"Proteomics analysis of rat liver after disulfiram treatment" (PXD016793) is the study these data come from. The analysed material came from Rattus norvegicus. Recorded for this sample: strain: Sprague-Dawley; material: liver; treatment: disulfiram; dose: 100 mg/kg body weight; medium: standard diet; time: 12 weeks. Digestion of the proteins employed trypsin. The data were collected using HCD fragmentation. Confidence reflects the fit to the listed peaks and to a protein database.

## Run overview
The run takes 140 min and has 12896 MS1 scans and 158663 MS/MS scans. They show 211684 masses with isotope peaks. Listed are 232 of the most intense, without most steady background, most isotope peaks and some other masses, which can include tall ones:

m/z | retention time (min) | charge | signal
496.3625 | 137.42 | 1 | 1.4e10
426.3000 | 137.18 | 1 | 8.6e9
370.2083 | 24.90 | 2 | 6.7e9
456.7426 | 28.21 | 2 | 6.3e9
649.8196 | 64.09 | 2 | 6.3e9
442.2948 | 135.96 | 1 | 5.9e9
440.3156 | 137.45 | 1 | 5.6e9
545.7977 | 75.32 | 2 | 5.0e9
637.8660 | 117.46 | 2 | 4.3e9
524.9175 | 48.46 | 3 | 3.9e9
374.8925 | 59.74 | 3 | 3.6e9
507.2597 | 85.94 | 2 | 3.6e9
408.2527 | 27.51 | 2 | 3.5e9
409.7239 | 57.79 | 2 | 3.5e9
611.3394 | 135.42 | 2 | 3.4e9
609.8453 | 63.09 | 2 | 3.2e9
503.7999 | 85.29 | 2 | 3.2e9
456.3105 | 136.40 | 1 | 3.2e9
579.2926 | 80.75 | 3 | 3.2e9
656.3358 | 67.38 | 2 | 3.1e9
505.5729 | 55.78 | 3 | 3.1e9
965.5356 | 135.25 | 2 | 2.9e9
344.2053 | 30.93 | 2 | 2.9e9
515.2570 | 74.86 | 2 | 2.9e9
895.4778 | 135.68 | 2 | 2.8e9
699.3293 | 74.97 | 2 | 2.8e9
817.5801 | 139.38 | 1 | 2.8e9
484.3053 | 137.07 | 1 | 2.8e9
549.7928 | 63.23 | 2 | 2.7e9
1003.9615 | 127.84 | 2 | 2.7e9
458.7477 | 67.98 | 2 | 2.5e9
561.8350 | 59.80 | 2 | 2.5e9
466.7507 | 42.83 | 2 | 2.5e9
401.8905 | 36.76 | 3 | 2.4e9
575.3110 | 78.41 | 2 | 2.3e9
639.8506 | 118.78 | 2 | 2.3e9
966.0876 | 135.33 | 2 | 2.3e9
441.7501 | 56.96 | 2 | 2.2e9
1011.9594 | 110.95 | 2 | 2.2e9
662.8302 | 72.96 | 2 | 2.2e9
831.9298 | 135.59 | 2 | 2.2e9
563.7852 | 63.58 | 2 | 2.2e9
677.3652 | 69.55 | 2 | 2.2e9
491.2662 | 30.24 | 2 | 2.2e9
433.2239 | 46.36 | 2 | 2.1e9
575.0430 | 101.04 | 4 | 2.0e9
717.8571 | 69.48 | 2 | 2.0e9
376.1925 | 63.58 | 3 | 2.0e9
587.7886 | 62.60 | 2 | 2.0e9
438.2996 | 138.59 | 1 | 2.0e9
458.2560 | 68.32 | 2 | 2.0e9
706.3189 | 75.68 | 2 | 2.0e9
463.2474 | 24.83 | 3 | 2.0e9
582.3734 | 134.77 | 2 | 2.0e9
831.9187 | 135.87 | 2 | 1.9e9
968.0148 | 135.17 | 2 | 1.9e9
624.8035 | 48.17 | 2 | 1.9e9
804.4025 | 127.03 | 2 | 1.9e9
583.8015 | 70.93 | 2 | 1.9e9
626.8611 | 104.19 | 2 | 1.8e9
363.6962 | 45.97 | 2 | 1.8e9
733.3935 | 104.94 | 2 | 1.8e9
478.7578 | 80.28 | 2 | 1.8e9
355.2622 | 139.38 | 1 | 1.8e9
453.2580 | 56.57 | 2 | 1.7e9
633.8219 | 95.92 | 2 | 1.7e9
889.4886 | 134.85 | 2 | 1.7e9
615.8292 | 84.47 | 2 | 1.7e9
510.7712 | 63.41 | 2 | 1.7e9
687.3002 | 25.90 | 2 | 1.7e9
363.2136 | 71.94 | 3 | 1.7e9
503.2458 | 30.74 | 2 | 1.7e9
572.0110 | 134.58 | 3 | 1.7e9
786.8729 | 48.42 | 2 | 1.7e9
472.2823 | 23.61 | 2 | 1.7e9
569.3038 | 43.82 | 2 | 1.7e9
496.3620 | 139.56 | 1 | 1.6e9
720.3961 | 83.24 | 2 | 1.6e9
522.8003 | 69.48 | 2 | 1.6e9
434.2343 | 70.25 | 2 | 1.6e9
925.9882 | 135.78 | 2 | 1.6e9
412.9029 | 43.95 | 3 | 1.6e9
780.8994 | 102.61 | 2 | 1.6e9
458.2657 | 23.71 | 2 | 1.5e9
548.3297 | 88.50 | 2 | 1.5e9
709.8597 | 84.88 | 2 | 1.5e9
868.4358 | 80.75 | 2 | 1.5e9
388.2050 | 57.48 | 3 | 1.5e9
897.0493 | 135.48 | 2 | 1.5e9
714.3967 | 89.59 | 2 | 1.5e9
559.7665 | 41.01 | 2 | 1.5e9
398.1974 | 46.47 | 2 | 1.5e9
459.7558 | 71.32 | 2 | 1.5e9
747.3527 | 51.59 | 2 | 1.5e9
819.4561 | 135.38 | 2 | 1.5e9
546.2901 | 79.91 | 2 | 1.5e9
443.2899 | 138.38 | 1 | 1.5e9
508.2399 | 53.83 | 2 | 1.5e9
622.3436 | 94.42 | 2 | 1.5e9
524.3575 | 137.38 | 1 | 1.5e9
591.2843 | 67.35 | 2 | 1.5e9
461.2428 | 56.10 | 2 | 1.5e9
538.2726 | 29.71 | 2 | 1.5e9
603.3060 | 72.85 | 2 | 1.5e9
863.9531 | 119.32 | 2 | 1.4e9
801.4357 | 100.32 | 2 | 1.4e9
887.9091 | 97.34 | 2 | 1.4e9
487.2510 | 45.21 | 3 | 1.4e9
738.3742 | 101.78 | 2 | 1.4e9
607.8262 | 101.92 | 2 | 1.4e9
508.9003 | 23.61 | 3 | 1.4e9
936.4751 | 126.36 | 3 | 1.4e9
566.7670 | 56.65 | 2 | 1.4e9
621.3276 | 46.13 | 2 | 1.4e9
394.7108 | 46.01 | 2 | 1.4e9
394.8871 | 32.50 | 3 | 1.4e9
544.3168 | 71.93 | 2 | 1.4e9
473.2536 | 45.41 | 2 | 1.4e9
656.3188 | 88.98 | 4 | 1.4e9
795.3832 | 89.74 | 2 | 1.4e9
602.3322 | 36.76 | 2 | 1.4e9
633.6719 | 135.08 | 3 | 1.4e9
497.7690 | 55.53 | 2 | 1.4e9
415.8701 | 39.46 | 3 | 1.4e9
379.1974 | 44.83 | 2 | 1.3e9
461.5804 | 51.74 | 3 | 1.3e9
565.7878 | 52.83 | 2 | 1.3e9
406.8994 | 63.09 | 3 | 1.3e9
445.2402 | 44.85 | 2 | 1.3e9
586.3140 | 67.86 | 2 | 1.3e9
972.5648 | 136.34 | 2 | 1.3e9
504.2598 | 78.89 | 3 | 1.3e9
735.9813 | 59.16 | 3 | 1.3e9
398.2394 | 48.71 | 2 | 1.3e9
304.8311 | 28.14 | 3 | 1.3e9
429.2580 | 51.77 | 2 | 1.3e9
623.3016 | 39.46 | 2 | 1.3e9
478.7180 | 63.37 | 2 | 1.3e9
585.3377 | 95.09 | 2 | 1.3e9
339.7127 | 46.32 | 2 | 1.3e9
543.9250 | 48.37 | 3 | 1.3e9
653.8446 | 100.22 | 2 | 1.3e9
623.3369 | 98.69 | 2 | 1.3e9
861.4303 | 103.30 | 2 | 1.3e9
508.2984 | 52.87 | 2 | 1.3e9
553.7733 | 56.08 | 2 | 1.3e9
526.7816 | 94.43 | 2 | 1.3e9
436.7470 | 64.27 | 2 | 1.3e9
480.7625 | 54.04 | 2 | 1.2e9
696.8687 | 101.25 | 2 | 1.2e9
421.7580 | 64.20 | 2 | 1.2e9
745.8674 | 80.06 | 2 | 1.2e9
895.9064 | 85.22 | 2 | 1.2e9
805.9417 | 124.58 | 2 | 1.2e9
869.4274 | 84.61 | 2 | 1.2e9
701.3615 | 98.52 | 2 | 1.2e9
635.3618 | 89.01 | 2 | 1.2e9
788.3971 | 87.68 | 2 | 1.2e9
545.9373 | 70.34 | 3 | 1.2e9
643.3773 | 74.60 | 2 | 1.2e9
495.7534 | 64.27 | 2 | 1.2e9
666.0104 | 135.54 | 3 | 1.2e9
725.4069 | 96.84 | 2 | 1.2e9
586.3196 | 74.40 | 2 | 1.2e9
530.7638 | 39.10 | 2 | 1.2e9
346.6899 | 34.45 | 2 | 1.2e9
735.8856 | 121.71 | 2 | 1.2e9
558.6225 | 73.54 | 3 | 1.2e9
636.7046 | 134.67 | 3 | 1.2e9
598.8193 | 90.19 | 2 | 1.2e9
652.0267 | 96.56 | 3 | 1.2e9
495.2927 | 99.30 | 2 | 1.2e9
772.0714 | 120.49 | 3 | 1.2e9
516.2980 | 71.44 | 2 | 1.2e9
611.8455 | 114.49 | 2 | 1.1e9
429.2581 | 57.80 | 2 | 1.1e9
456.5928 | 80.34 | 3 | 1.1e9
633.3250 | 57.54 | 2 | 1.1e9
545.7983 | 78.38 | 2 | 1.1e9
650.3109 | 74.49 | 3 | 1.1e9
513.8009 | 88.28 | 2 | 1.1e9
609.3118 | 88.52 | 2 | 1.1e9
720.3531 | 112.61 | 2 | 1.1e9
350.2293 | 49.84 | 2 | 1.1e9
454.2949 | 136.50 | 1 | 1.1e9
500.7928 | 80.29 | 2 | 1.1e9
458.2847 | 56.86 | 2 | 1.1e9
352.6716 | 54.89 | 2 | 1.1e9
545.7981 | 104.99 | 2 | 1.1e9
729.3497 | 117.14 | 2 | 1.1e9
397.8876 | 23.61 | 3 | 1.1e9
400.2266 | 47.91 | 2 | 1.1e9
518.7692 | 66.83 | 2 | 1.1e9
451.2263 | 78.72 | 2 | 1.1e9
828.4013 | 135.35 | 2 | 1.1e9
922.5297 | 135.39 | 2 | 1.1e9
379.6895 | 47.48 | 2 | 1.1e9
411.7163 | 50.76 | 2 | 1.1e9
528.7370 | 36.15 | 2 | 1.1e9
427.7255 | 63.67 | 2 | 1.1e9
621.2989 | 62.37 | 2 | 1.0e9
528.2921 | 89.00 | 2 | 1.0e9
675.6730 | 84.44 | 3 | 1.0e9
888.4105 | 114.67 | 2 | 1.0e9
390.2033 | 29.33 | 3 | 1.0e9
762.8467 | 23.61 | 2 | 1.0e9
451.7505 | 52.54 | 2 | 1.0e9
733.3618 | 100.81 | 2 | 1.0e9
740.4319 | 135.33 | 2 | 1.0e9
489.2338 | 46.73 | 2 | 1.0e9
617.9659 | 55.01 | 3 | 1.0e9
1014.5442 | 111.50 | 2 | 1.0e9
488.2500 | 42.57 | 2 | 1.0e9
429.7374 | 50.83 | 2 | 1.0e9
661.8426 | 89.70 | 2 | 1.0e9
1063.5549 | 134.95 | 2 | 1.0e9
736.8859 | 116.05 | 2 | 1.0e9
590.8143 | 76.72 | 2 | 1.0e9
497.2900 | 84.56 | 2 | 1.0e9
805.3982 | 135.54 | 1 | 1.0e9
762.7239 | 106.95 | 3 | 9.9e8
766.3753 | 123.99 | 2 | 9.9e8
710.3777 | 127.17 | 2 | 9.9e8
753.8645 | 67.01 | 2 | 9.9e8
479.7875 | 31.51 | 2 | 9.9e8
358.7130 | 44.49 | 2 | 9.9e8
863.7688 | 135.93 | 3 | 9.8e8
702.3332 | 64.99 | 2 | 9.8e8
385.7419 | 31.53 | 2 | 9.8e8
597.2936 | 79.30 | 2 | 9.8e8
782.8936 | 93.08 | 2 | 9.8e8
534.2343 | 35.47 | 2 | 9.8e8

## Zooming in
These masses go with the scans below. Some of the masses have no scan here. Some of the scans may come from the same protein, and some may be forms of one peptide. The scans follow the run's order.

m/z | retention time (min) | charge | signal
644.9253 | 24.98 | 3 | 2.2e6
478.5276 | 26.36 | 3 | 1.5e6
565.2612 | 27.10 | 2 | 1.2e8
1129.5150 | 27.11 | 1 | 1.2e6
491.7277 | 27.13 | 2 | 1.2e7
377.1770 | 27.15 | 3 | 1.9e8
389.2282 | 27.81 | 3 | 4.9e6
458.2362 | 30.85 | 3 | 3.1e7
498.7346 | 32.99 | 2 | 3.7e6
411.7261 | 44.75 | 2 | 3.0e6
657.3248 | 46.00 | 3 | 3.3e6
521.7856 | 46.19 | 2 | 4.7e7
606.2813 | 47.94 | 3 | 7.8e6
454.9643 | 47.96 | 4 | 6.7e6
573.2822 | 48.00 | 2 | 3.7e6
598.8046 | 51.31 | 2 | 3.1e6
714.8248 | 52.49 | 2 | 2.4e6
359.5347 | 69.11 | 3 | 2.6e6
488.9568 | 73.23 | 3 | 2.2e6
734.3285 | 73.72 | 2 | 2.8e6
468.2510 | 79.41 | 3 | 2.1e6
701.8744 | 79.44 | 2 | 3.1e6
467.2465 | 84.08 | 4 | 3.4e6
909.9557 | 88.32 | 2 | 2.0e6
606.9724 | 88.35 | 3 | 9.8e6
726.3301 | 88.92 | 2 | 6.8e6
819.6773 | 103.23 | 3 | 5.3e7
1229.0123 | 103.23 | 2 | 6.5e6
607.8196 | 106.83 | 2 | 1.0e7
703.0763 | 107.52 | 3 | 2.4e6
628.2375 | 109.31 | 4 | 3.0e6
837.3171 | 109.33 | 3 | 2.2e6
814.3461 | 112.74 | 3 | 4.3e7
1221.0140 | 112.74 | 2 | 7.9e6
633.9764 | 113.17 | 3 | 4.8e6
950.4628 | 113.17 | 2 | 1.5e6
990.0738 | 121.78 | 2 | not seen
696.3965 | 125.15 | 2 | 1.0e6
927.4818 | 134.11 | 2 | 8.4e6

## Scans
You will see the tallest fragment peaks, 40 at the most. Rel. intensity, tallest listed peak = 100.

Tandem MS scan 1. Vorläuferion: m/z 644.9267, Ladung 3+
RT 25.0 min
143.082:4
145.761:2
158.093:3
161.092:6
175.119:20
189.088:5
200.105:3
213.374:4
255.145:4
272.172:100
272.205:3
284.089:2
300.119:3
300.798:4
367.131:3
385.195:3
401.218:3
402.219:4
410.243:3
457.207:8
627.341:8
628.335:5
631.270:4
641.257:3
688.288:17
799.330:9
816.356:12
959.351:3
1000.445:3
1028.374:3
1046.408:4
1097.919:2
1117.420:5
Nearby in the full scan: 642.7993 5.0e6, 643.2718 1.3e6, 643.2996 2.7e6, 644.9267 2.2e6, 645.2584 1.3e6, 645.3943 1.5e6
Fragment matches:
- 272.172: y2
- 175.119: y1
- 688.288: y6
- 816.356: y7
- 799.330: b8
- 161.092: a2
- 189.088: b2
- 1117.420: b11
- 631.270: y5
- 255.145: y2-NH3
- 641.257: b6
- 1028.374: b10-H2O
- 959.351: b9
- 158.093: y1-NH3
- 200.105: int AQ
- 300.119: b3-H2O
Peptide: STEAHDGTC(+57.02)SAQGDEDPR
Confidence: 99%
Close rivals: n/a

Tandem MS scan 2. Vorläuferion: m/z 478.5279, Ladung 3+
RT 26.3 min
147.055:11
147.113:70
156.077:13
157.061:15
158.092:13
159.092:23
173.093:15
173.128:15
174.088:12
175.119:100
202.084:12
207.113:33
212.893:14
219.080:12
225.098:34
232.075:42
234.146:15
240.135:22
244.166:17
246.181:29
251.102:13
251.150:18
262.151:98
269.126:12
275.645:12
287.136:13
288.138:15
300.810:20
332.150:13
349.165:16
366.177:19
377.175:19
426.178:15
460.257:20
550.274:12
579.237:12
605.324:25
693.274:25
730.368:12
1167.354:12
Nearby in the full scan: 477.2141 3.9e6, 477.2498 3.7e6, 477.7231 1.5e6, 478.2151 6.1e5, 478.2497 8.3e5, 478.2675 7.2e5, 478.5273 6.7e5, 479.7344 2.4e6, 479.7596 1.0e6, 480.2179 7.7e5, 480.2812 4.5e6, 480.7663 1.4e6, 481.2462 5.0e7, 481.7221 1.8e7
Fragment matches:
- 175.119: y1
- 262.151: y2
- 225.098: b2
- 693.274: y6
- 159.092: immonium W
- 377.175: y3
- 426.178: b4
- 158.092: y1-NH3
- 579.237: y5
Peptide: SHNSWENSDDSR
Confidence: 99%
Close rivals: n/a

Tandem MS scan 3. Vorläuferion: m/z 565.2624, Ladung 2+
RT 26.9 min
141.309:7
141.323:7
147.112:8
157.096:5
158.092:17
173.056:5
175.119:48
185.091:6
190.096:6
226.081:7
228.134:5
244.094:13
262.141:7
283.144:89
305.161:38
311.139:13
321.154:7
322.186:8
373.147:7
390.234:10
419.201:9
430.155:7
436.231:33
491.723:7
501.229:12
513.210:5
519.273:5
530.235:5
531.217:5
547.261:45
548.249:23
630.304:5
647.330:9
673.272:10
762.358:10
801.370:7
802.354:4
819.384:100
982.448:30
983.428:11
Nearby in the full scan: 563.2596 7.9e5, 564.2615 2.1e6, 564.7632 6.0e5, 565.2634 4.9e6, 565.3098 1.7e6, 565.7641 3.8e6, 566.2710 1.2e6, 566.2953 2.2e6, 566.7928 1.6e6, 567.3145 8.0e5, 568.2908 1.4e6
Fragment matches:
- 819.384: y7
- 283.144: a2
- 982.448: y8
- 244.094: int DQ
- 311.139: b2
- 501.229: int DQEK
- 983.428: b8
- 390.234: y3
- 762.358: y6
- 647.330: y5
- 147.112: y1
- 801.370: y7-H2O
- 262.141: y2
- 491.723: y8^2+
- 430.155: int GDQE
- 519.273: y4
- 630.304: y5-NH3
- 173.056: int GD
- 802.354: y7-NH3
Peptide: FYGDQEKDK
Confidence: 99%
Close rivals: n/a

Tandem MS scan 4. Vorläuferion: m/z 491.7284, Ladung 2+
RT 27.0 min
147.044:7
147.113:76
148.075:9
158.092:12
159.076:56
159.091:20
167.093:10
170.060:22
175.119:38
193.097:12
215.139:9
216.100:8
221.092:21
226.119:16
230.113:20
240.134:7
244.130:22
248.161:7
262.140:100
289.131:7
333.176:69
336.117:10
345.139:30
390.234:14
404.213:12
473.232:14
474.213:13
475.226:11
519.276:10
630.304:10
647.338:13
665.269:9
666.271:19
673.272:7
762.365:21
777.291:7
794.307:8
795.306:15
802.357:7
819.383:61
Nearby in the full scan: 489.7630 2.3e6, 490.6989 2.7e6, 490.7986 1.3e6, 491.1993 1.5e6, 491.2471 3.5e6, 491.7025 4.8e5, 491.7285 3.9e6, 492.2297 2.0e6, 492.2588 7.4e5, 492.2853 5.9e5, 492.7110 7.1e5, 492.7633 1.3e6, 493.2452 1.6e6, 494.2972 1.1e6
Against scan 3, the neutral mass is about 147.07 Da lighter. The peaks in common include that scan's y1, y2, y3, y4, y5, y6 and y7.
Fragment matches:
- 262.140: y2
- 147.113: y1
- 819.383: y7
- 244.130: y2-H2O
- 762.365: y6
- 221.092: b2
- 390.234: y3
- 647.338: y5
- 193.097: a2
- 519.276: y4
- 630.304: y5-NH3
- 336.117: b3
- 802.357: y7-NH3
Peptide: YGDQEKDK
Confidence: 99%
Close rivals: n/a

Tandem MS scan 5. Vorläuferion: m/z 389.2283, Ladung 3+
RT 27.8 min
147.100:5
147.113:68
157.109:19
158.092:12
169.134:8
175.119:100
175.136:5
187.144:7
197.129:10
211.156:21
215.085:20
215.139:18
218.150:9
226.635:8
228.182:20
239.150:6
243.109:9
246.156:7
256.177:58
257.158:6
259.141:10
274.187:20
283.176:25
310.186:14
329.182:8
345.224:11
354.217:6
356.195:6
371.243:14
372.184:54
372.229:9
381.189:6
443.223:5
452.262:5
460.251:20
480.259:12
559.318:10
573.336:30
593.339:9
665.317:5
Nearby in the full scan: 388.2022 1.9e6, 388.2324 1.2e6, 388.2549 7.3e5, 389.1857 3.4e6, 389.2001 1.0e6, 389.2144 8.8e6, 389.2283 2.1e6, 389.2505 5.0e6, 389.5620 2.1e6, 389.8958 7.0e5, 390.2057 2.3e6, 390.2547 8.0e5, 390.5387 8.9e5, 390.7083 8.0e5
Fragment matches:
- 147.113: y1
- 573.336: y5
- 460.251: y4
- 480.259: b4
- 218.150: y2
- 593.339: b5
- 329.182: y3-NH3
- 356.195: int INQ
- 381.189: b3
- 443.223: y4-NH3
- 452.262: a4
Peptide: HKDVIINQAK
Confidence: 99%
Close rivals: n/a

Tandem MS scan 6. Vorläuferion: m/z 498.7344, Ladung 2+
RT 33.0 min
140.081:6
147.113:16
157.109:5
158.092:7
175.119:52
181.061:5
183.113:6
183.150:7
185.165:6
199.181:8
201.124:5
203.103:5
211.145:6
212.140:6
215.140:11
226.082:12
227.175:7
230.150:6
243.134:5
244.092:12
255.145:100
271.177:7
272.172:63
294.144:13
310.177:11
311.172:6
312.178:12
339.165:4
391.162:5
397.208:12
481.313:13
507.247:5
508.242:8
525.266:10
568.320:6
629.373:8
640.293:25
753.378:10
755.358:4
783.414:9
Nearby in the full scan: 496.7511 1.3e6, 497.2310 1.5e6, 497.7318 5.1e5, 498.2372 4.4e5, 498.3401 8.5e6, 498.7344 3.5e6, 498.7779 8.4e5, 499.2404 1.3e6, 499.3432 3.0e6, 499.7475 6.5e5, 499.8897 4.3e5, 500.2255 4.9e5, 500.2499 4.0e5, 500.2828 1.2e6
Fragment matches:
- 640.293: y5
- 147.113: y1
- 226.082: b2-H2O
- 397.208: y3
- 244.092: b2
- 310.177: y2
- 525.266: y4
- 753.378: y6
- 508.242: y4-NH3
- 339.165: b3-H2O
Peptide: ENIDQSYK
Confidence: 99%
Close rivals: n/a

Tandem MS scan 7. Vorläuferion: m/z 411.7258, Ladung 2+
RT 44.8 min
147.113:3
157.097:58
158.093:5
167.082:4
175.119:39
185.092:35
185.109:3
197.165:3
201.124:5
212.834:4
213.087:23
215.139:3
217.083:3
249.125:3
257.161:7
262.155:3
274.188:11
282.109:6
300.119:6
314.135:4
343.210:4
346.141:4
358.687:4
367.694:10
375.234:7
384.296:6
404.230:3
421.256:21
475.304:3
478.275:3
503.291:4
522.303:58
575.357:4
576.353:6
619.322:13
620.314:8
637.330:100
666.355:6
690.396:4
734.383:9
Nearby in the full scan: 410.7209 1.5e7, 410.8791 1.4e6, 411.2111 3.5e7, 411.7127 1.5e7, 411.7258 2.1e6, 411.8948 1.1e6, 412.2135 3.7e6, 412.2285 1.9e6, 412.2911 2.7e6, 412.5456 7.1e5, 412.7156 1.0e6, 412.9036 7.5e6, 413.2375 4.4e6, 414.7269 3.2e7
Fragment matches:
- 157.097: b2
- 175.119: y1
- 375.234: y3
- 666.355: y5
- 158.093: y1-NH3
- 503.291: y4
- 262.155: y2
Peptide: GVYQISR
Confidence: 80%
Close rivals: n/a
Probably mixed in: SPDTFVR, 2+, precursor 411.21. Ions: b2 185.092, y2 274.188, b3 300.119, y3 421.256, y4 522.303, y5 637.330, y6 734.383

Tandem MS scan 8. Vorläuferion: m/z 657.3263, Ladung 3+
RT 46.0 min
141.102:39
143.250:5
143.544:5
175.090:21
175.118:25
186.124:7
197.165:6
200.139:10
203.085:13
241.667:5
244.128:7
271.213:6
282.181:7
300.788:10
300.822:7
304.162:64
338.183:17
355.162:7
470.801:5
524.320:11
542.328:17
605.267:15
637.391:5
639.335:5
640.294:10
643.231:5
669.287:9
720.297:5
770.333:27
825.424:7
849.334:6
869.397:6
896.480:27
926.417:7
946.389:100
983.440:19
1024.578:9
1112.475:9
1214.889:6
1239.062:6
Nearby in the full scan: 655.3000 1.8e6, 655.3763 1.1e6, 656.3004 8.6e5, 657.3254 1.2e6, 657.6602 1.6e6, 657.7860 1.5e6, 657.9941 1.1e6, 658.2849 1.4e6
Fragment matches:
- 946.389: y7
- 304.162: y2
- 141.102: b2-H2O^2+
- 896.480: b8
- 175.118: y1
- 542.328: b4
- 605.267: y4
- 524.320: b4-H2O
- 200.139: int AK
- 1024.578: b9
- 244.128: int KD
- 355.162: int PDAA
- 282.181: b2-NH3
- 186.124: b1
- 271.213: a2
- 849.334: y6
- 643.231: int PEDWD
- 720.297: y5
Peptide: (+57.02)-KIKDPDAAKPEDWDER
Confidence: 45%
Close rivals: K(+57.02)IKDPDAAKPEDWDER, probability 40%

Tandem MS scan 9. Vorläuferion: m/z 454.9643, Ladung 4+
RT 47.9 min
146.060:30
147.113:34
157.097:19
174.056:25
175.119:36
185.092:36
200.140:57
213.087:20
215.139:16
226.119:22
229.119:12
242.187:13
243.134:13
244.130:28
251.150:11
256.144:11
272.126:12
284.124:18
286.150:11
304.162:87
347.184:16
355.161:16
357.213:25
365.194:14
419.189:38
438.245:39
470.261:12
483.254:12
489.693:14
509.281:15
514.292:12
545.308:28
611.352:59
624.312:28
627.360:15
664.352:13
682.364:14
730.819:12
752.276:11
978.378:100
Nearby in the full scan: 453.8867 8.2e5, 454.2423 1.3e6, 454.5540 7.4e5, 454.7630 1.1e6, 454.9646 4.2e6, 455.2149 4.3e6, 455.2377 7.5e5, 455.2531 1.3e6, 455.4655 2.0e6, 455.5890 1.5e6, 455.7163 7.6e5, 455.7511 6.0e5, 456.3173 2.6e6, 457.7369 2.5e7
Fragment matches:
- 978.378: y7
- 304.162: y2
- 419.189: y3
- 175.119: y1
- 357.213: b3
- 284.124: int PDA
- 347.184: b7-H2O^2+
- 355.161: int PDAA
- 489.693: y7^2+
- 242.187: b2
- 483.254: int PDAAK
- 730.819: y12^2+
- 286.150: y2-H2O
- 752.276: y5
Peptide: IKDPDAAKPEDW(+31.99)DER
Confidence: 85%
Close rivals: n/a

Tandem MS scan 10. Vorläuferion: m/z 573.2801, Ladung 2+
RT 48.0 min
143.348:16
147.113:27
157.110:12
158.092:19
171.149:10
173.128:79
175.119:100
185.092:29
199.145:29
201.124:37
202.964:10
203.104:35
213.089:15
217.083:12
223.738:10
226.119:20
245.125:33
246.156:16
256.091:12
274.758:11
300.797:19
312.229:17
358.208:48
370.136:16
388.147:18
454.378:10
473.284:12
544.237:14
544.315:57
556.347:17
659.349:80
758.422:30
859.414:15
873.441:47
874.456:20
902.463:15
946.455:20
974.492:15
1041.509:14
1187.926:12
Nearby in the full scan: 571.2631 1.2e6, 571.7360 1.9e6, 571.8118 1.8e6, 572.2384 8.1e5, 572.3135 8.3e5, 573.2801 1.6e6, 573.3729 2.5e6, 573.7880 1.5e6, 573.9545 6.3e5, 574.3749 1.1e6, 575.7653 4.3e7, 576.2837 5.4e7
Fragment matches:
- 175.119: y1
- 659.349: y6
- 873.441: y8
- 245.125: a3
- 758.422: y7
- 158.092: y1-NH3
- 388.147: b4
- 370.136: b4-H2O
- 974.492: y9
- 256.091: b3-NH3
- 473.284: y4
- 217.083: int TD
- 157.110: y1-H2O
Peptide: NGTDVDAANLR
Confidence: 99%
Close rivals: n/a

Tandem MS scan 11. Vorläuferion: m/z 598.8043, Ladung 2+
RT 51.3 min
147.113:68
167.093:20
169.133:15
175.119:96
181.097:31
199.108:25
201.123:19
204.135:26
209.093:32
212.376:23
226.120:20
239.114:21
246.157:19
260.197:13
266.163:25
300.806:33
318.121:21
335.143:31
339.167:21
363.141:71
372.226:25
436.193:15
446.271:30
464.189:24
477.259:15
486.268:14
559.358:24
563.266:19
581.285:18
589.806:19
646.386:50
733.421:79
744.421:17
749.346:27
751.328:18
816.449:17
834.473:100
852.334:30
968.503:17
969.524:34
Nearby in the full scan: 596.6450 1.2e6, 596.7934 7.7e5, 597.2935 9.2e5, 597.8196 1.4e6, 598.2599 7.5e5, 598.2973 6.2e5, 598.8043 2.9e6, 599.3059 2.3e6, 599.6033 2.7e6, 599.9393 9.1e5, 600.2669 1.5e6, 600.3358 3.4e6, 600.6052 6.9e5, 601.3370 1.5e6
Fragment matches:
- 834.473: y8
- 175.119: y1
- 733.421: y7
- 363.141: b3
- 646.386: y6
- 335.143: a3
- 446.271: y4
- 464.189: b4
- 559.358: y5
- 239.114: int HT
- 246.157: y2
- 589.806: p-H2O^2+
- 201.123: int SI
- 751.328: b7
- 816.449: y8-H2O
- 436.193: a4
- 477.259: y9-H2O^2+
- 486.268: y9^2+
Peptide: (-17.03)-QNHTSSISIAR
Confidence: 99%
Close rivals: n/a

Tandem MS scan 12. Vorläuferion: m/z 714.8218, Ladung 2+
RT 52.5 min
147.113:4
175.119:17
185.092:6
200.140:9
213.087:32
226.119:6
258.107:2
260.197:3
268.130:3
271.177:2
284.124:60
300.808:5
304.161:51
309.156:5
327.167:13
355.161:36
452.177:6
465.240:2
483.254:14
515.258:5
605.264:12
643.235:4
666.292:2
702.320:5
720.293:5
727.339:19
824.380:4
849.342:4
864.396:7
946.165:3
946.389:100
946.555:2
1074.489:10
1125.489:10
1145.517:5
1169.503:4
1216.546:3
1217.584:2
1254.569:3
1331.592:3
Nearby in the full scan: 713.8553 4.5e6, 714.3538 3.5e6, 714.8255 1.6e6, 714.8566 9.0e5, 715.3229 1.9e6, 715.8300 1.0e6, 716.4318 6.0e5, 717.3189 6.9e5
Fragment matches:
- 946.389: y7
- 284.124: b3
- 304.161: y2
- 355.161: b4
- 213.087: b2
- 175.119: y1
- 483.254: b5
- 327.167: a4
- 605.264: y4
- 1074.489: y8
- 1125.489: b10
- 200.140: int AK
- 185.092: a2
- 1145.517: y9
- 720.293: y5
- 643.235: int PEDWD
- 824.380: b8
- 849.342: y6
- 1216.546: y10
- 1331.592: y11
- 666.292: y11^2+
- 258.107: int DAA
- 271.177: int AAK
- 465.240: b5-H2O
Peptide: PDAAKPEDWDER
Confidence: 99%
Close rivals: n/a

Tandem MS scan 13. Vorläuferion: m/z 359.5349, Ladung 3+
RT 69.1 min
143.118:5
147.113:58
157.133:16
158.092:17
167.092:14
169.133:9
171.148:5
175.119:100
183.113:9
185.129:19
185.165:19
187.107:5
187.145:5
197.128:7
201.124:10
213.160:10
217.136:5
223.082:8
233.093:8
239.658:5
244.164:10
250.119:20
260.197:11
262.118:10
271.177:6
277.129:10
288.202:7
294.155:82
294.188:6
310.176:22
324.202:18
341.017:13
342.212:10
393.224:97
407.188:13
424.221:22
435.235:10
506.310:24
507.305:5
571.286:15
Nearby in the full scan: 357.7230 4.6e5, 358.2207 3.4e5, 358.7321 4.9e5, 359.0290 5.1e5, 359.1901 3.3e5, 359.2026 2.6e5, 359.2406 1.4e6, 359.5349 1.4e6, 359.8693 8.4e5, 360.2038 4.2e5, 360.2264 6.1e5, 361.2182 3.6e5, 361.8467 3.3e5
Fragment matches:
- 393.224: b3
- 294.155: b2
- 147.113: y1
- 506.310: b4
- 310.176: y2
- 424.221: y3
- 185.165: int VI-CO
- 571.286: y4
- 407.188: y3-NH3
- 213.160: int VI
- 262.118: int FN
Peptide: VH(+57.02)VIFNYK
Confidence: 50%
Close rivals: (+57.02)-VHVIFNYK, probability 25%

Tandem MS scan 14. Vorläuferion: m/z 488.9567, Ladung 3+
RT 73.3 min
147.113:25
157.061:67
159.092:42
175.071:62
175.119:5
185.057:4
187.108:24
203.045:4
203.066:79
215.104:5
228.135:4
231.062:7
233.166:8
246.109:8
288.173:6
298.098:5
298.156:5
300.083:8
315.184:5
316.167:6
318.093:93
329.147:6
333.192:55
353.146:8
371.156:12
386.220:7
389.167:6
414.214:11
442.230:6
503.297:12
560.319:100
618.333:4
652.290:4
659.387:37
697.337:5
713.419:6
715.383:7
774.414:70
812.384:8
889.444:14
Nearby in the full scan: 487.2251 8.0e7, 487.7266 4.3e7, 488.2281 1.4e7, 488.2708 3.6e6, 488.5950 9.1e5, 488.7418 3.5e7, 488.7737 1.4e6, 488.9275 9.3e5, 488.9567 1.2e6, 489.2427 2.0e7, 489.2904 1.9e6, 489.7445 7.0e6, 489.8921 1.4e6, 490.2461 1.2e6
Fragment matches: no assignments
Peptide: not identified
Some peaks fit a peptide that may have been co-isolated: SDDVGGLWK, 2+, precursor 488.74. Ions: y1 147.113, b2 203.066, b3 318.093, y2 333.192, y4 503.297, y5 560.319, y6 659.387, y7 774.414, y8 889.444

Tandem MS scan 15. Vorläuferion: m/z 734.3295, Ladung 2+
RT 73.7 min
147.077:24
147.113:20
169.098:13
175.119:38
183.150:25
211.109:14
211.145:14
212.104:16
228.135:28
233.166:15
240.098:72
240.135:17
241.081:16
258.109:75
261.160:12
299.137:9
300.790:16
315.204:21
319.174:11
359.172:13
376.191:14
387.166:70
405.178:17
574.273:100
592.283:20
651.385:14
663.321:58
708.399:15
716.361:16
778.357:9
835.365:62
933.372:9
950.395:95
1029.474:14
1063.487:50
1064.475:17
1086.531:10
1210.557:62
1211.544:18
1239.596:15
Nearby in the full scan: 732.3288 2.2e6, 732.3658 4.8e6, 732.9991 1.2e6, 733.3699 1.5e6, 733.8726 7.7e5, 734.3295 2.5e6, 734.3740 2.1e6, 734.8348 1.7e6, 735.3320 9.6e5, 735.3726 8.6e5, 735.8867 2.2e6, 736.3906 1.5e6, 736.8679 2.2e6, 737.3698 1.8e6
Fragment matches:
- 574.273: y4-H2O
- 950.395: y8
- 258.109: b2
- 240.098: b2-H2O
- 387.166: b3-H2O
- 1210.557: y10
- 835.365: y7
- 663.321: y5
- 1063.487: y9
- 175.119: y1
- 592.283: y4
- 405.178: b3
- 241.081: b2-NH3
- 233.166: int FL-CO
- 261.160: int FL
- 933.372: y8-NH3
- 778.357: y6
Peptide: EQFLDGDAW(+15.99)TNR
Confidence: 70%
Close rivals: n/a

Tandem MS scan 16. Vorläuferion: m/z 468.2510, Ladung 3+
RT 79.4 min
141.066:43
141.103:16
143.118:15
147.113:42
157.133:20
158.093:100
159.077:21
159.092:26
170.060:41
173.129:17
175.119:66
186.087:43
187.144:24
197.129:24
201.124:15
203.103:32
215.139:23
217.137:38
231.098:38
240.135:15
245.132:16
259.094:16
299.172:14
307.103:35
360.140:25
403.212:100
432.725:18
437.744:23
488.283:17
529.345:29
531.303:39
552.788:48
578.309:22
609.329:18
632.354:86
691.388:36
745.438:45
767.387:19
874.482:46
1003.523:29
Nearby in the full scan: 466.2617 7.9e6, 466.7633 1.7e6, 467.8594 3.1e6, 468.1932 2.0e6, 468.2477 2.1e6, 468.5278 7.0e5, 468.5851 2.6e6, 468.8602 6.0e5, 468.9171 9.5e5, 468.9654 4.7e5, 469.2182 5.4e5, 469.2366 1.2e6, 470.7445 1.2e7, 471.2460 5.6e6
Fragment matches:
- 158.093: a2
- 403.212: y3
- 632.354: y5
- 175.119: y1
- 552.788: y9^2+
- 874.482: y7
- 745.438: y6
- 186.087: b2
- 531.303: y4
- 231.098: int TE
- 203.103: int TE-CO
- 1003.523: y8
- 360.140: int TEE
- 187.144: int LT-CO
- 197.129: int LT-H2O
- 215.139: int LT
- 437.744: y7^2+
- 609.329: y10^2+
- 259.094: int EE
- 299.172: b3
Peptide: NALTEELTKPMR
Confidence: 99%
Close rivals: n/a

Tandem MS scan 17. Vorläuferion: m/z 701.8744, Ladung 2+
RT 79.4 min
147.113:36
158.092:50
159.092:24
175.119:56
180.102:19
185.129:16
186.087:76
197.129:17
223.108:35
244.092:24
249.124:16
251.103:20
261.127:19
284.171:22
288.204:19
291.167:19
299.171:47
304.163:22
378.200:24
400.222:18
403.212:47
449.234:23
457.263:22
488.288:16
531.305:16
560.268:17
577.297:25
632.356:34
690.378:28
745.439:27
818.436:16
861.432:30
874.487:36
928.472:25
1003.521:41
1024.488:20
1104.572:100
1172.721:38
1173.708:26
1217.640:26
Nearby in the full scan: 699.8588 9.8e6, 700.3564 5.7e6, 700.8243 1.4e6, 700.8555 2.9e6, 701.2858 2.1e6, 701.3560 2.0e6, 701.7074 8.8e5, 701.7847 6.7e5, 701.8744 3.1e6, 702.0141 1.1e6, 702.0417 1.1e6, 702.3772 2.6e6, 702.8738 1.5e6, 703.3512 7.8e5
The same neutral mass as scan 16, in a different charge state and at about the same time. Recurring here: that scan's b3, y1, y3, y4, y5, y6, y7 and y8.
Fragment matches:
- 1104.572: y9
- 186.087: b2
- 175.119: y1
- 158.092: a2
- 403.212: y3
- 299.171: b3
- 1003.521: y8
- 874.487: y7
- 632.356: y5
- 745.439: y6
- 1217.640: y10
- 400.222: b4
- 185.129: int AL
- 531.305: y4
Peptide: NALTEELTKPMR
Confidence: 99%
Close rivals: n/a

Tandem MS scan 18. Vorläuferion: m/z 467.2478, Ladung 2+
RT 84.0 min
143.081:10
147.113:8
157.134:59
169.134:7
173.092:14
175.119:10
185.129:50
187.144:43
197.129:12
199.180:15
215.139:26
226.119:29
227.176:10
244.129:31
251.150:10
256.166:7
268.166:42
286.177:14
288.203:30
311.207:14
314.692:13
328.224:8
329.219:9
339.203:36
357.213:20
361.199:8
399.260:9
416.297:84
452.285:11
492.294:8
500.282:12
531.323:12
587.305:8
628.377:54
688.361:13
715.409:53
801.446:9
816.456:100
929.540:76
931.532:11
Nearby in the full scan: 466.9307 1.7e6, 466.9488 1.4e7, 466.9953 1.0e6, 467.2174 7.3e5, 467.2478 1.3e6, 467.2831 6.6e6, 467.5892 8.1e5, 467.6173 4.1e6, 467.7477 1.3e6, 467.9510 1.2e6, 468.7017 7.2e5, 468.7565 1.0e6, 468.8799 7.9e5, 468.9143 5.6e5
Fragment matches:
- 628.377: y5
- 715.409: y6
- 288.203: y2
- 314.692: y5^2+
- 500.282: y4
- 175.119: y1
Peptide: M(+15.99)ASKPDLR
Confidence: 75%
Close rivals: n/a

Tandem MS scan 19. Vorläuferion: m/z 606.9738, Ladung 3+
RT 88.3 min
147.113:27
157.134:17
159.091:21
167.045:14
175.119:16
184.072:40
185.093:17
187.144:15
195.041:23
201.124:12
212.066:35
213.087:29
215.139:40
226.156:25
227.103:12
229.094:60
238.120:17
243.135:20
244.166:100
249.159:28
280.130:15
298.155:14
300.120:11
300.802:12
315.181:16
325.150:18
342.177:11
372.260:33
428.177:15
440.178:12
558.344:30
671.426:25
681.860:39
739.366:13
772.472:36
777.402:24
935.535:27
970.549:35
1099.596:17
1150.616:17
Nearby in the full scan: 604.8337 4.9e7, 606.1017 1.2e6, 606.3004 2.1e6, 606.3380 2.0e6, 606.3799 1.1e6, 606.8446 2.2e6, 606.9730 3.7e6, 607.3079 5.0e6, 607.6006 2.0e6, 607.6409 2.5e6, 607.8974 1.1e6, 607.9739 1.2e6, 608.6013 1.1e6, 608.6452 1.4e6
Fragment matches:
- 244.166: y2
- 229.094: b2
- 215.139: int TL
- 681.860: y11^2+
- 772.472: y6
- 212.066: b2-NH3
- 372.260: y3
- 558.344: y4
- 213.087: int DP
- 935.535: y7
- 147.113: y1
- 226.156: y2-H2O
- 671.426: y5
- 159.091: immonium W
- 325.150: b3-NH3
- 1150.616: y9
- 185.093: int DP-CO
- 315.181: int WK
- 187.144: int TL-CO
- 428.177: int PDSQ
- 739.366: y12^2+
- 440.178: b4-NH3
- 300.120: int PDS
- 342.177: b3
Peptide: NNLDPDSQYTLWKPK
Confidence: 99%
Close rivals: n/a

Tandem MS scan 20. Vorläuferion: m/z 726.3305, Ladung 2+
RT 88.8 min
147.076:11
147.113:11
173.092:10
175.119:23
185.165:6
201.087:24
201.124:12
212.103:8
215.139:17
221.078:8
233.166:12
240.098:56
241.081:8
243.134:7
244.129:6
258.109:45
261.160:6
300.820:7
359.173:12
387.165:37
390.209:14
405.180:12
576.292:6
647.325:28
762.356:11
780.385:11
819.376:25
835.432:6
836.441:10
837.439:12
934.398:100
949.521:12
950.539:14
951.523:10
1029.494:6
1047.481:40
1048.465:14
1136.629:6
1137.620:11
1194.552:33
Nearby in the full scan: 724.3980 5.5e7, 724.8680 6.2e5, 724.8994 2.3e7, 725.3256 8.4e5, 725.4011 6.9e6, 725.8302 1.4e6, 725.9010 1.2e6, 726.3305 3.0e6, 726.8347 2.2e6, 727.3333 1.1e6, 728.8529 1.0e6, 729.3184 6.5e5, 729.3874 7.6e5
Fragment matches:
- 934.398: y8
- 240.098: b2-H2O
- 258.109: b2
- 1047.481: y9
- 387.165: b3-H2O
- 1194.552: y10
- 647.325: y5
- 819.376: y7
- 175.119: y1
- 390.209: y3
- 359.173: int AWT
- 405.180: b3
- 233.166: int FL-CO
- 762.356: y6
- 241.081: b2-NH3
- 261.160: int FL
- 576.292: y4
Peptide: EQFLDGDAWTNR
Confidence: 99%
Close rivals: n/a

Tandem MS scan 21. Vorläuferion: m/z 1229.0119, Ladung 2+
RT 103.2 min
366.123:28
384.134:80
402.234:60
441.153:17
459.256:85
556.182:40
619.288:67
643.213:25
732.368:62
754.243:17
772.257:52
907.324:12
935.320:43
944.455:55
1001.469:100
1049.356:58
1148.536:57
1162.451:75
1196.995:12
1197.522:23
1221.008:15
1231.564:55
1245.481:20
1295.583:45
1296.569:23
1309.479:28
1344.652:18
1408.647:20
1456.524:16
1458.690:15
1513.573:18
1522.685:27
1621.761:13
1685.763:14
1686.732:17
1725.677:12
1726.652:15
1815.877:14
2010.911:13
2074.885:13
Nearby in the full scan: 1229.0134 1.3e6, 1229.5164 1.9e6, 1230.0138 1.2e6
Fragment matches:
- 1001.469: y10
- 459.256: y5
- 384.134: b3
- 1162.451: b10
- 619.288: y6
- 732.368: y7
- 402.234: y4
- 1049.356: b9
- 1148.536: y11
- 944.455: y9
- 772.257: b7
- 1295.583: y12
- 935.320: b8
- 556.182: b5
- 366.123: b3-H2O
- 1309.479: b11
- 1522.685: y14
- 643.213: b6
- 1408.647: y13
- 1245.481: b11-CH4SO
- 1513.573: b13
- 1344.652: y13-CH4SO
- 754.243: b7-H2O
- 441.153: b4
- 1685.763: y15
- 1621.761: y15-CH4SO
- 907.324: a8
Peptide: DMHGDSEYNIM(+15.99)FGPDIC(+57.02)GPGTK
Confidence: 99%
Close rivals: n/a

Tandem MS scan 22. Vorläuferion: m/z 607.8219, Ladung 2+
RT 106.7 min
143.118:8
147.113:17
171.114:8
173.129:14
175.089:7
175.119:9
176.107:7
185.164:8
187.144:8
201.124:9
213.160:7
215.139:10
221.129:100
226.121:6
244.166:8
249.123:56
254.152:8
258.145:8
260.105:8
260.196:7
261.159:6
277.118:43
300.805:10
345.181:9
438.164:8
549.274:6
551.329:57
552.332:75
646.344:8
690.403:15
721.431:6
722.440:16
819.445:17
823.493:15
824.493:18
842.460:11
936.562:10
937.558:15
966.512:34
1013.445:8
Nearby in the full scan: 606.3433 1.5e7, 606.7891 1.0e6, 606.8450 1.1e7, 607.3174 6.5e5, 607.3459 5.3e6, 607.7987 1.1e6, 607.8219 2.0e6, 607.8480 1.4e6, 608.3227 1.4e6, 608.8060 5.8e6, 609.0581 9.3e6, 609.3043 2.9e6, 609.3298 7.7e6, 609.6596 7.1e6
Fragment matches:
- 221.129: a2
- 249.123: b2
- 966.512: y8
- 819.445: y7
- 147.113: y1
- 690.403: y6
- 260.196: y2
Peptide: TFFETSEILK
Confidence: 99%
Close rivals: n/a

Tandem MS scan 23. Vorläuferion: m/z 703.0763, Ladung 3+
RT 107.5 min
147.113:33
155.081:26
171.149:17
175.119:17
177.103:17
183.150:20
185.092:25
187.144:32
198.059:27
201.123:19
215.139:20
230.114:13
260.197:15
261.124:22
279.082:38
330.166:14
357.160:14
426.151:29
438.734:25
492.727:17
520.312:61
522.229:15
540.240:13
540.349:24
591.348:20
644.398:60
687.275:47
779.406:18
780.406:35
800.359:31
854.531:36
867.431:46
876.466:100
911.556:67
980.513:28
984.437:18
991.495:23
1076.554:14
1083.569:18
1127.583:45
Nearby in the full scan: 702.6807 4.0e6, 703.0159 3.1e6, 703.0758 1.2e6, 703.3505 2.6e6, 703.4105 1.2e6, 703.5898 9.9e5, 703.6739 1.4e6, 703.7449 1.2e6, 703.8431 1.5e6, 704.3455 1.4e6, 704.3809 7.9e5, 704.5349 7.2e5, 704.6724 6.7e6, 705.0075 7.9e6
Fragment matches:
- 911.556: y9
- 644.398: y6
- 854.531: y8
- 147.113: y1
- 540.349: b5
- 1083.569: b10
Peptide: KNVVVTQADQLGPLPSTLVK
Confidence: 90%
Close rivals: n/a
Probably mixed in: M(+15.99)MFLSSATAFQR, 2+, precursor 703.33. Ions: y1 175.119, b2 279.082, b3 426.151, y8 867.431, y9 980.513, y10 1127.583

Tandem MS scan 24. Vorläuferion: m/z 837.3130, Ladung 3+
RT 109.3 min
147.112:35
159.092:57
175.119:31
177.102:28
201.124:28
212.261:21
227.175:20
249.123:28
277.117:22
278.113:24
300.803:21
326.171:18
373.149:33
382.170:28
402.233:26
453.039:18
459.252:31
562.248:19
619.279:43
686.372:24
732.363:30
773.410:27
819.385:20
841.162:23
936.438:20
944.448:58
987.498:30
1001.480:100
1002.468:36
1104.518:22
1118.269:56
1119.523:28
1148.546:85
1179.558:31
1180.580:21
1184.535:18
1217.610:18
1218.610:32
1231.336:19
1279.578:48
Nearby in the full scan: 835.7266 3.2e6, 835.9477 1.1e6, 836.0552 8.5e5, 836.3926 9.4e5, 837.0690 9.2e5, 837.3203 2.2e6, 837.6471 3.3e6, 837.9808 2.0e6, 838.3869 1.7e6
Against scan 21, this peptide measures about 52.91 Da heavier. Shared peaks include that scan's y4, y5, y6, y7, y9, y10 and y11.
Fragment matches:
- 1001.480: y10
- 1148.546: y11
- 944.448: y9
- 1118.269: b9
- 1279.578: y12
- 619.279: y6
- 147.112: y1
- 459.252: y5
- 732.363: y7
- 402.233: y4
- 278.113: int YN
- 841.162: b7
- 1231.336: b10
- 326.171: int PDI
- 453.039: b3
Peptide: DM(+15.99)HGDSEYNIMFGPDIC(+57.02)GPGTK, carrying an iron(III) ion in place of three protons (+52.911 Da) at an undetermined site
Confidence: 85%
Close rivals: n/a

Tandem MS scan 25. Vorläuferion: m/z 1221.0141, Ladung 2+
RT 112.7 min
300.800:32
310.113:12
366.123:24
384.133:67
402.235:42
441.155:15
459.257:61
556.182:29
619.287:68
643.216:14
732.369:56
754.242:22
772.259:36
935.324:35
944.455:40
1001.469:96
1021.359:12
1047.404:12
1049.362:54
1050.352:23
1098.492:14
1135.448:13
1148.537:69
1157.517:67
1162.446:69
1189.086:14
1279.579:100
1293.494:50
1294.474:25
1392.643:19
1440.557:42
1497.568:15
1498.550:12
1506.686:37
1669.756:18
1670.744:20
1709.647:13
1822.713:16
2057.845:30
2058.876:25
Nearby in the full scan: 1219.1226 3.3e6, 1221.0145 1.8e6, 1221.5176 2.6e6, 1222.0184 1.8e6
Relative to scan 21, this peptide measures about 16.00 Da lighter. The peaks in common include scan 21's b10, y4, y5, y6, y7, y9, y10 and y11. Shifted by that mass: that scan's b11 to 1293.494, b13 to 1497.568, y12 to 1279.579, y13 to 1392.643, y14 to 1506.686.
Fragment matches:
- 1279.579: y12
- 1001.469: y10
- 1148.537: y11
- 1162.446: b10
- 619.287: y6
- 384.133: b3
- 459.257: y5
- 732.369: y7
- 1049.362: b9
- 1293.494: b11
- 1440.557: b12
- 402.235: y4
- 944.455: y9
- 1506.686: y14
- 772.259: b7
- 935.324: b8
- 556.182: b5
- 366.123: b3-H2O
- 754.242: b7-H2O
- 1392.643: y13
- 1669.756: y15
- 1822.713: b16
- 441.155: b4
- 1497.568: b13
- 643.216: b6
- 1709.647: b15
- 310.113: int HGD
Peptide: DMHGDSEYNIMFGPDIC(+57.02)GPGTK
Confidence: 99%
Close rivals: n/a

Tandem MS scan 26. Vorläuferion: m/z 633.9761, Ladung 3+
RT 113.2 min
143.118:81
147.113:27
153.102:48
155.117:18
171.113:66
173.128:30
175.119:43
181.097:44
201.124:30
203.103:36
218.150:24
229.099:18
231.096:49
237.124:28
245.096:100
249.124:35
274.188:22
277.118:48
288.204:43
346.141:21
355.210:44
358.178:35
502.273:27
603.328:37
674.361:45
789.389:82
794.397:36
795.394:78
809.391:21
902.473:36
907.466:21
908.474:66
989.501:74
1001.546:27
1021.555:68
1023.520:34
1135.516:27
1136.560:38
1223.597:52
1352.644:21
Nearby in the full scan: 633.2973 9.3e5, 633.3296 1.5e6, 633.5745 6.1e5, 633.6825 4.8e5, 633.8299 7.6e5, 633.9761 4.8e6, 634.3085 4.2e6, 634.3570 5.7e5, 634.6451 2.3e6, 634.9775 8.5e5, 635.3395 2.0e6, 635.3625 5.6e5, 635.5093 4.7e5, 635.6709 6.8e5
Fragment matches:
- 789.389: y7
- 143.118: a2
- 989.501: y9
- 171.113: b2
- 1223.597: y11
- 231.096: int TE
- 153.102: b2-H2O
- 277.118: int EF
- 674.361: y6
- 355.210: y3
- 1136.560: y10
- 603.328: y5
- 902.473: y8
- 203.103: int TE-CO
- 249.124: int TF
- 201.124: y2-NH3
- 147.113: y1
- 502.273: y4
- 218.150: y2
- 1352.644: y12
Peptide: VATEFESFSLDATFHAK
Confidence: 99%
Close rivals: n/a

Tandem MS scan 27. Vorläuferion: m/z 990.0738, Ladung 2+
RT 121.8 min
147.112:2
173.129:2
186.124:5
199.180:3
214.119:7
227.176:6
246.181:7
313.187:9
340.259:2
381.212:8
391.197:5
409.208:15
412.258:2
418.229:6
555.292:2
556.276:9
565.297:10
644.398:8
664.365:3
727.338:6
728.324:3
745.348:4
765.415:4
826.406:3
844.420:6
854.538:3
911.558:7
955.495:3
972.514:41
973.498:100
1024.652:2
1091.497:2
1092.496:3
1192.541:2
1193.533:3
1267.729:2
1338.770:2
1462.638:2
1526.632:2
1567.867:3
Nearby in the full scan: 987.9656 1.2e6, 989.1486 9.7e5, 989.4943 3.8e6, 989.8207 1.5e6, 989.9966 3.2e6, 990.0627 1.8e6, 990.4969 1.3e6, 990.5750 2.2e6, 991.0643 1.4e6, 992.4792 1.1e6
Compared with scan 23, the neutral mass is about 128.07 Da lighter. Shared peaks include scan 23's y1, y6, y8 and y9. Moved by the same mass: scan 23's b10 to 955.495 (b9 here).
Fragment matches:
- 313.187: b3
- 644.398: y6
- 911.558: y9
- 246.181: y2
- 214.119: b2
- 186.124: a2
- 1567.867: y15
- 955.495: b9
- 854.538: y8
- 1267.729: y12
- 1338.770: y13
- 1024.652: y10
- 147.112: y1
- 412.258: b4
Peptide: NVVVTQADQLGPLPSTLVK
Confidence: 90%
Close rivals: n/a

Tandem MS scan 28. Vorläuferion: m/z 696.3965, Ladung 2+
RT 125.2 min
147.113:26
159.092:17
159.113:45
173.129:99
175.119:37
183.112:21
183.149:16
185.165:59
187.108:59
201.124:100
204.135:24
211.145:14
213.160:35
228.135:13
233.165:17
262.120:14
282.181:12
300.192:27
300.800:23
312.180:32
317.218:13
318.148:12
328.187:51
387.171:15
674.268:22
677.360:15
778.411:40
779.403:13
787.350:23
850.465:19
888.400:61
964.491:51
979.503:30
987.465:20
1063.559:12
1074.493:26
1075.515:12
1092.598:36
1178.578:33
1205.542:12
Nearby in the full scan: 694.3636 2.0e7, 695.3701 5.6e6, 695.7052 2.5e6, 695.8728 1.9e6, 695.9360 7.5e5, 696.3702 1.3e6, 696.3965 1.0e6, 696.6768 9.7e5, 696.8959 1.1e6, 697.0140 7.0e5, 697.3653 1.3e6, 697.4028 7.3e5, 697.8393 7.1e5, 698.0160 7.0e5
Fragment matches:
- 201.124: b2
- 173.129: a2
- 1092.598: y9
- 979.503: y8
- 300.192: b3
- 147.113: y1
- 183.112: b2-H2O
- 850.465: y7
- 282.181: b3-H2O
Peptide: SLVLETNLEVFK
Confidence: 90%
Close rivals: n/a

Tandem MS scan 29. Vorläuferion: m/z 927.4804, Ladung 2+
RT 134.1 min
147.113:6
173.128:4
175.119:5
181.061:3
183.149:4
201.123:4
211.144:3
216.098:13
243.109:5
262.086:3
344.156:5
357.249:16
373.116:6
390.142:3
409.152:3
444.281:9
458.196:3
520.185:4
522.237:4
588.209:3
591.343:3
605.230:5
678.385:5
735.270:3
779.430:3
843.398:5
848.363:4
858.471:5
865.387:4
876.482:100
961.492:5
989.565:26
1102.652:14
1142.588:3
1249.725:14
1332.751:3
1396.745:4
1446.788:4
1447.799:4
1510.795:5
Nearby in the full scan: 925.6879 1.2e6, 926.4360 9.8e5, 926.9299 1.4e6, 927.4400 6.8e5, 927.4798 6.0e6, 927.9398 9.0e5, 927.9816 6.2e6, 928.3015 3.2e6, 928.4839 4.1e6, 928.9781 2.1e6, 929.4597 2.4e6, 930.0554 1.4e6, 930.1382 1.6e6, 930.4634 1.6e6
Fragment matches:
- 175.119: y1
- 843.398: y8
- 1142.588: y11
Peptide: GDPMVVLSVIPGAAEDQR
Confidence: 60%
Close rivals: n/a

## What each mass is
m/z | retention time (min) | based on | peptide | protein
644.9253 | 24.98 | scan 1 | STEAHDGTC(+57.02)SAQGDEDPR | Txndc15
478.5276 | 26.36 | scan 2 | SHNSWENSDDSR | Eml4
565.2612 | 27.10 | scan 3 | FYGDQEKDK | Calr
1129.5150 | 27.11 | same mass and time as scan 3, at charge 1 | FYGDQEKDK | Calr
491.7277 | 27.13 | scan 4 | YGDQEKDK | Calr
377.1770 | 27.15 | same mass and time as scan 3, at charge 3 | FYGDQEKDK | Calr
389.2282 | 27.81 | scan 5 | HKDVIINQAK | Eml4
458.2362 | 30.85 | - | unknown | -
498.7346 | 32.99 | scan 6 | ENIDQSYK | Dhrs7
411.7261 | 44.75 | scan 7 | GVYQISR (uncertain) | Eml4, if the peptide is right
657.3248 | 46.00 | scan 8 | (+57.02)-KIKDPDAAKPEDWDER (site uncertain) | Calr
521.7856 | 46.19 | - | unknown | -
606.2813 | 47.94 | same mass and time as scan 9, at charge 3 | IKDPDAAKPEDW(+31.99)DER | Calr
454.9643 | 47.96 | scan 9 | IKDPDAAKPEDW(+31.99)DER | Calr
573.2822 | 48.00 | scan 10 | NGTDVDAANLR | Casp3
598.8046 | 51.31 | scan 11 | (-17.03)-QNHTSSISIAR | Eml4
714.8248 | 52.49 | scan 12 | PDAAKPEDWDER | Calr
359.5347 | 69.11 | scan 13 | VH(+57.02)VIFNYK (only a guess) | Calr, if the peptide is right
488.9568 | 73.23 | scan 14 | unknown | -
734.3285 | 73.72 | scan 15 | EQFLDGDAW(+15.99)TNR (uncertain) | Calr, if the peptide is right
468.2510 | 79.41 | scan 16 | NALTEELTKPMR | Dhrs7
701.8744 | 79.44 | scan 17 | NALTEELTKPMR | Dhrs7
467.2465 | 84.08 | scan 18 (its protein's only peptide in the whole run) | M(+15.99)ASKPDLR (uncertain) | IBR domain containing 3 (Predicted) (A6ISH1), if the peptide is right (rests on one peptide)
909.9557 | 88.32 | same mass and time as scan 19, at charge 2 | NNLDPDSQYTLWKPK | Dhrs7
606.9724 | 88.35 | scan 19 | NNLDPDSQYTLWKPK | Dhrs7
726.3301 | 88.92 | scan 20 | EQFLDGDAWTNR | Calr
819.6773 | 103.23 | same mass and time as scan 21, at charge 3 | DMHGDSEYNIM(+15.99)FGPDIC(+57.02)GPGTK | Calr
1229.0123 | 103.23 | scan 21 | DMHGDSEYNIM(+15.99)FGPDIC(+57.02)GPGTK | Calr
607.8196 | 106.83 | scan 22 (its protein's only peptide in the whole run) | TFFETSEILK | Ugt1a5 (rests on one peptide)
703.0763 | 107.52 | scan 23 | KNVVVTQADQLGPLPSTLVK | Txndc15
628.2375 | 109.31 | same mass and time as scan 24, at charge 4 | DM(+15.99)HGDSEYNIMFGPDIC(+57.02)GPGTK, carrying an iron(III) ion in place of three protons (+52.911 Da) at an undetermined site | Calr
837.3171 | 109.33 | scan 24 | DM(+15.99)HGDSEYNIMFGPDIC(+57.02)GPGTK, carrying an iron(III) ion in place of three protons (+52.911 Da) at an undetermined site | Calr
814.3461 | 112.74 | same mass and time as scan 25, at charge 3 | DMHGDSEYNIMFGPDIC(+57.02)GPGTK | Calr
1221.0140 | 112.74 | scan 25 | DMHGDSEYNIMFGPDIC(+57.02)GPGTK | Calr
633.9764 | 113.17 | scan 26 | VATEFESFSLDATFHAK | Casp3
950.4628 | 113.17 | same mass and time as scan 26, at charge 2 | VATEFESFSLDATFHAK | Casp3
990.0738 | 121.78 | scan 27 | NVVVTQADQLGPLPSTLVK | Txndc15
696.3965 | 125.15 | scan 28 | SLVLETNLEVFK | Dhrs7
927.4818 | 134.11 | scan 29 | GDPMVVLSVIPGAAEDQR (uncertain) | Txndc15, if the peptide is right

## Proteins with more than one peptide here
- Scans 1, 23 and 27: 3 peptides of Thioredoxin domain-containing protein 15 (Txndc15, Q5BJT4). These scans cover residues 90-107 and 284-303 of its 343 residues. Scan 29 may belong here too.
- Scans 2, 5 and 11: 3 peptides of Echinoderm microtubule-associated protein-like 4 (Eml4, A0A0G2K2Z0). These scans cover residues 93-103, 181-192 and 215-224 of its 979 residues. Scan 7 may belong here too.
- Scans 3, 4, 8, 9, 12, 20, 21, 24 and 25: 7 peptides of Calreticulin (Calr, P18418). These scans cover residues 25-36, 56-64, 121-142 and 207-222 of its 416 residues. Scans 13 and 15 may belong here too.
- Scans 6, 16, 17, 19 and 28: 4 peptides of Dehydrogenase/reductase 7 (Dhrs7, D4A0T8). These scans cover residues 145-156, 244-263 and 322-336 of its 338 residues.
- Scans 10 and 26: 2 peptides of Caspase-3 (Casp3, P55213). These scans cover residues 65-75 and 243-259 of its 277 residues.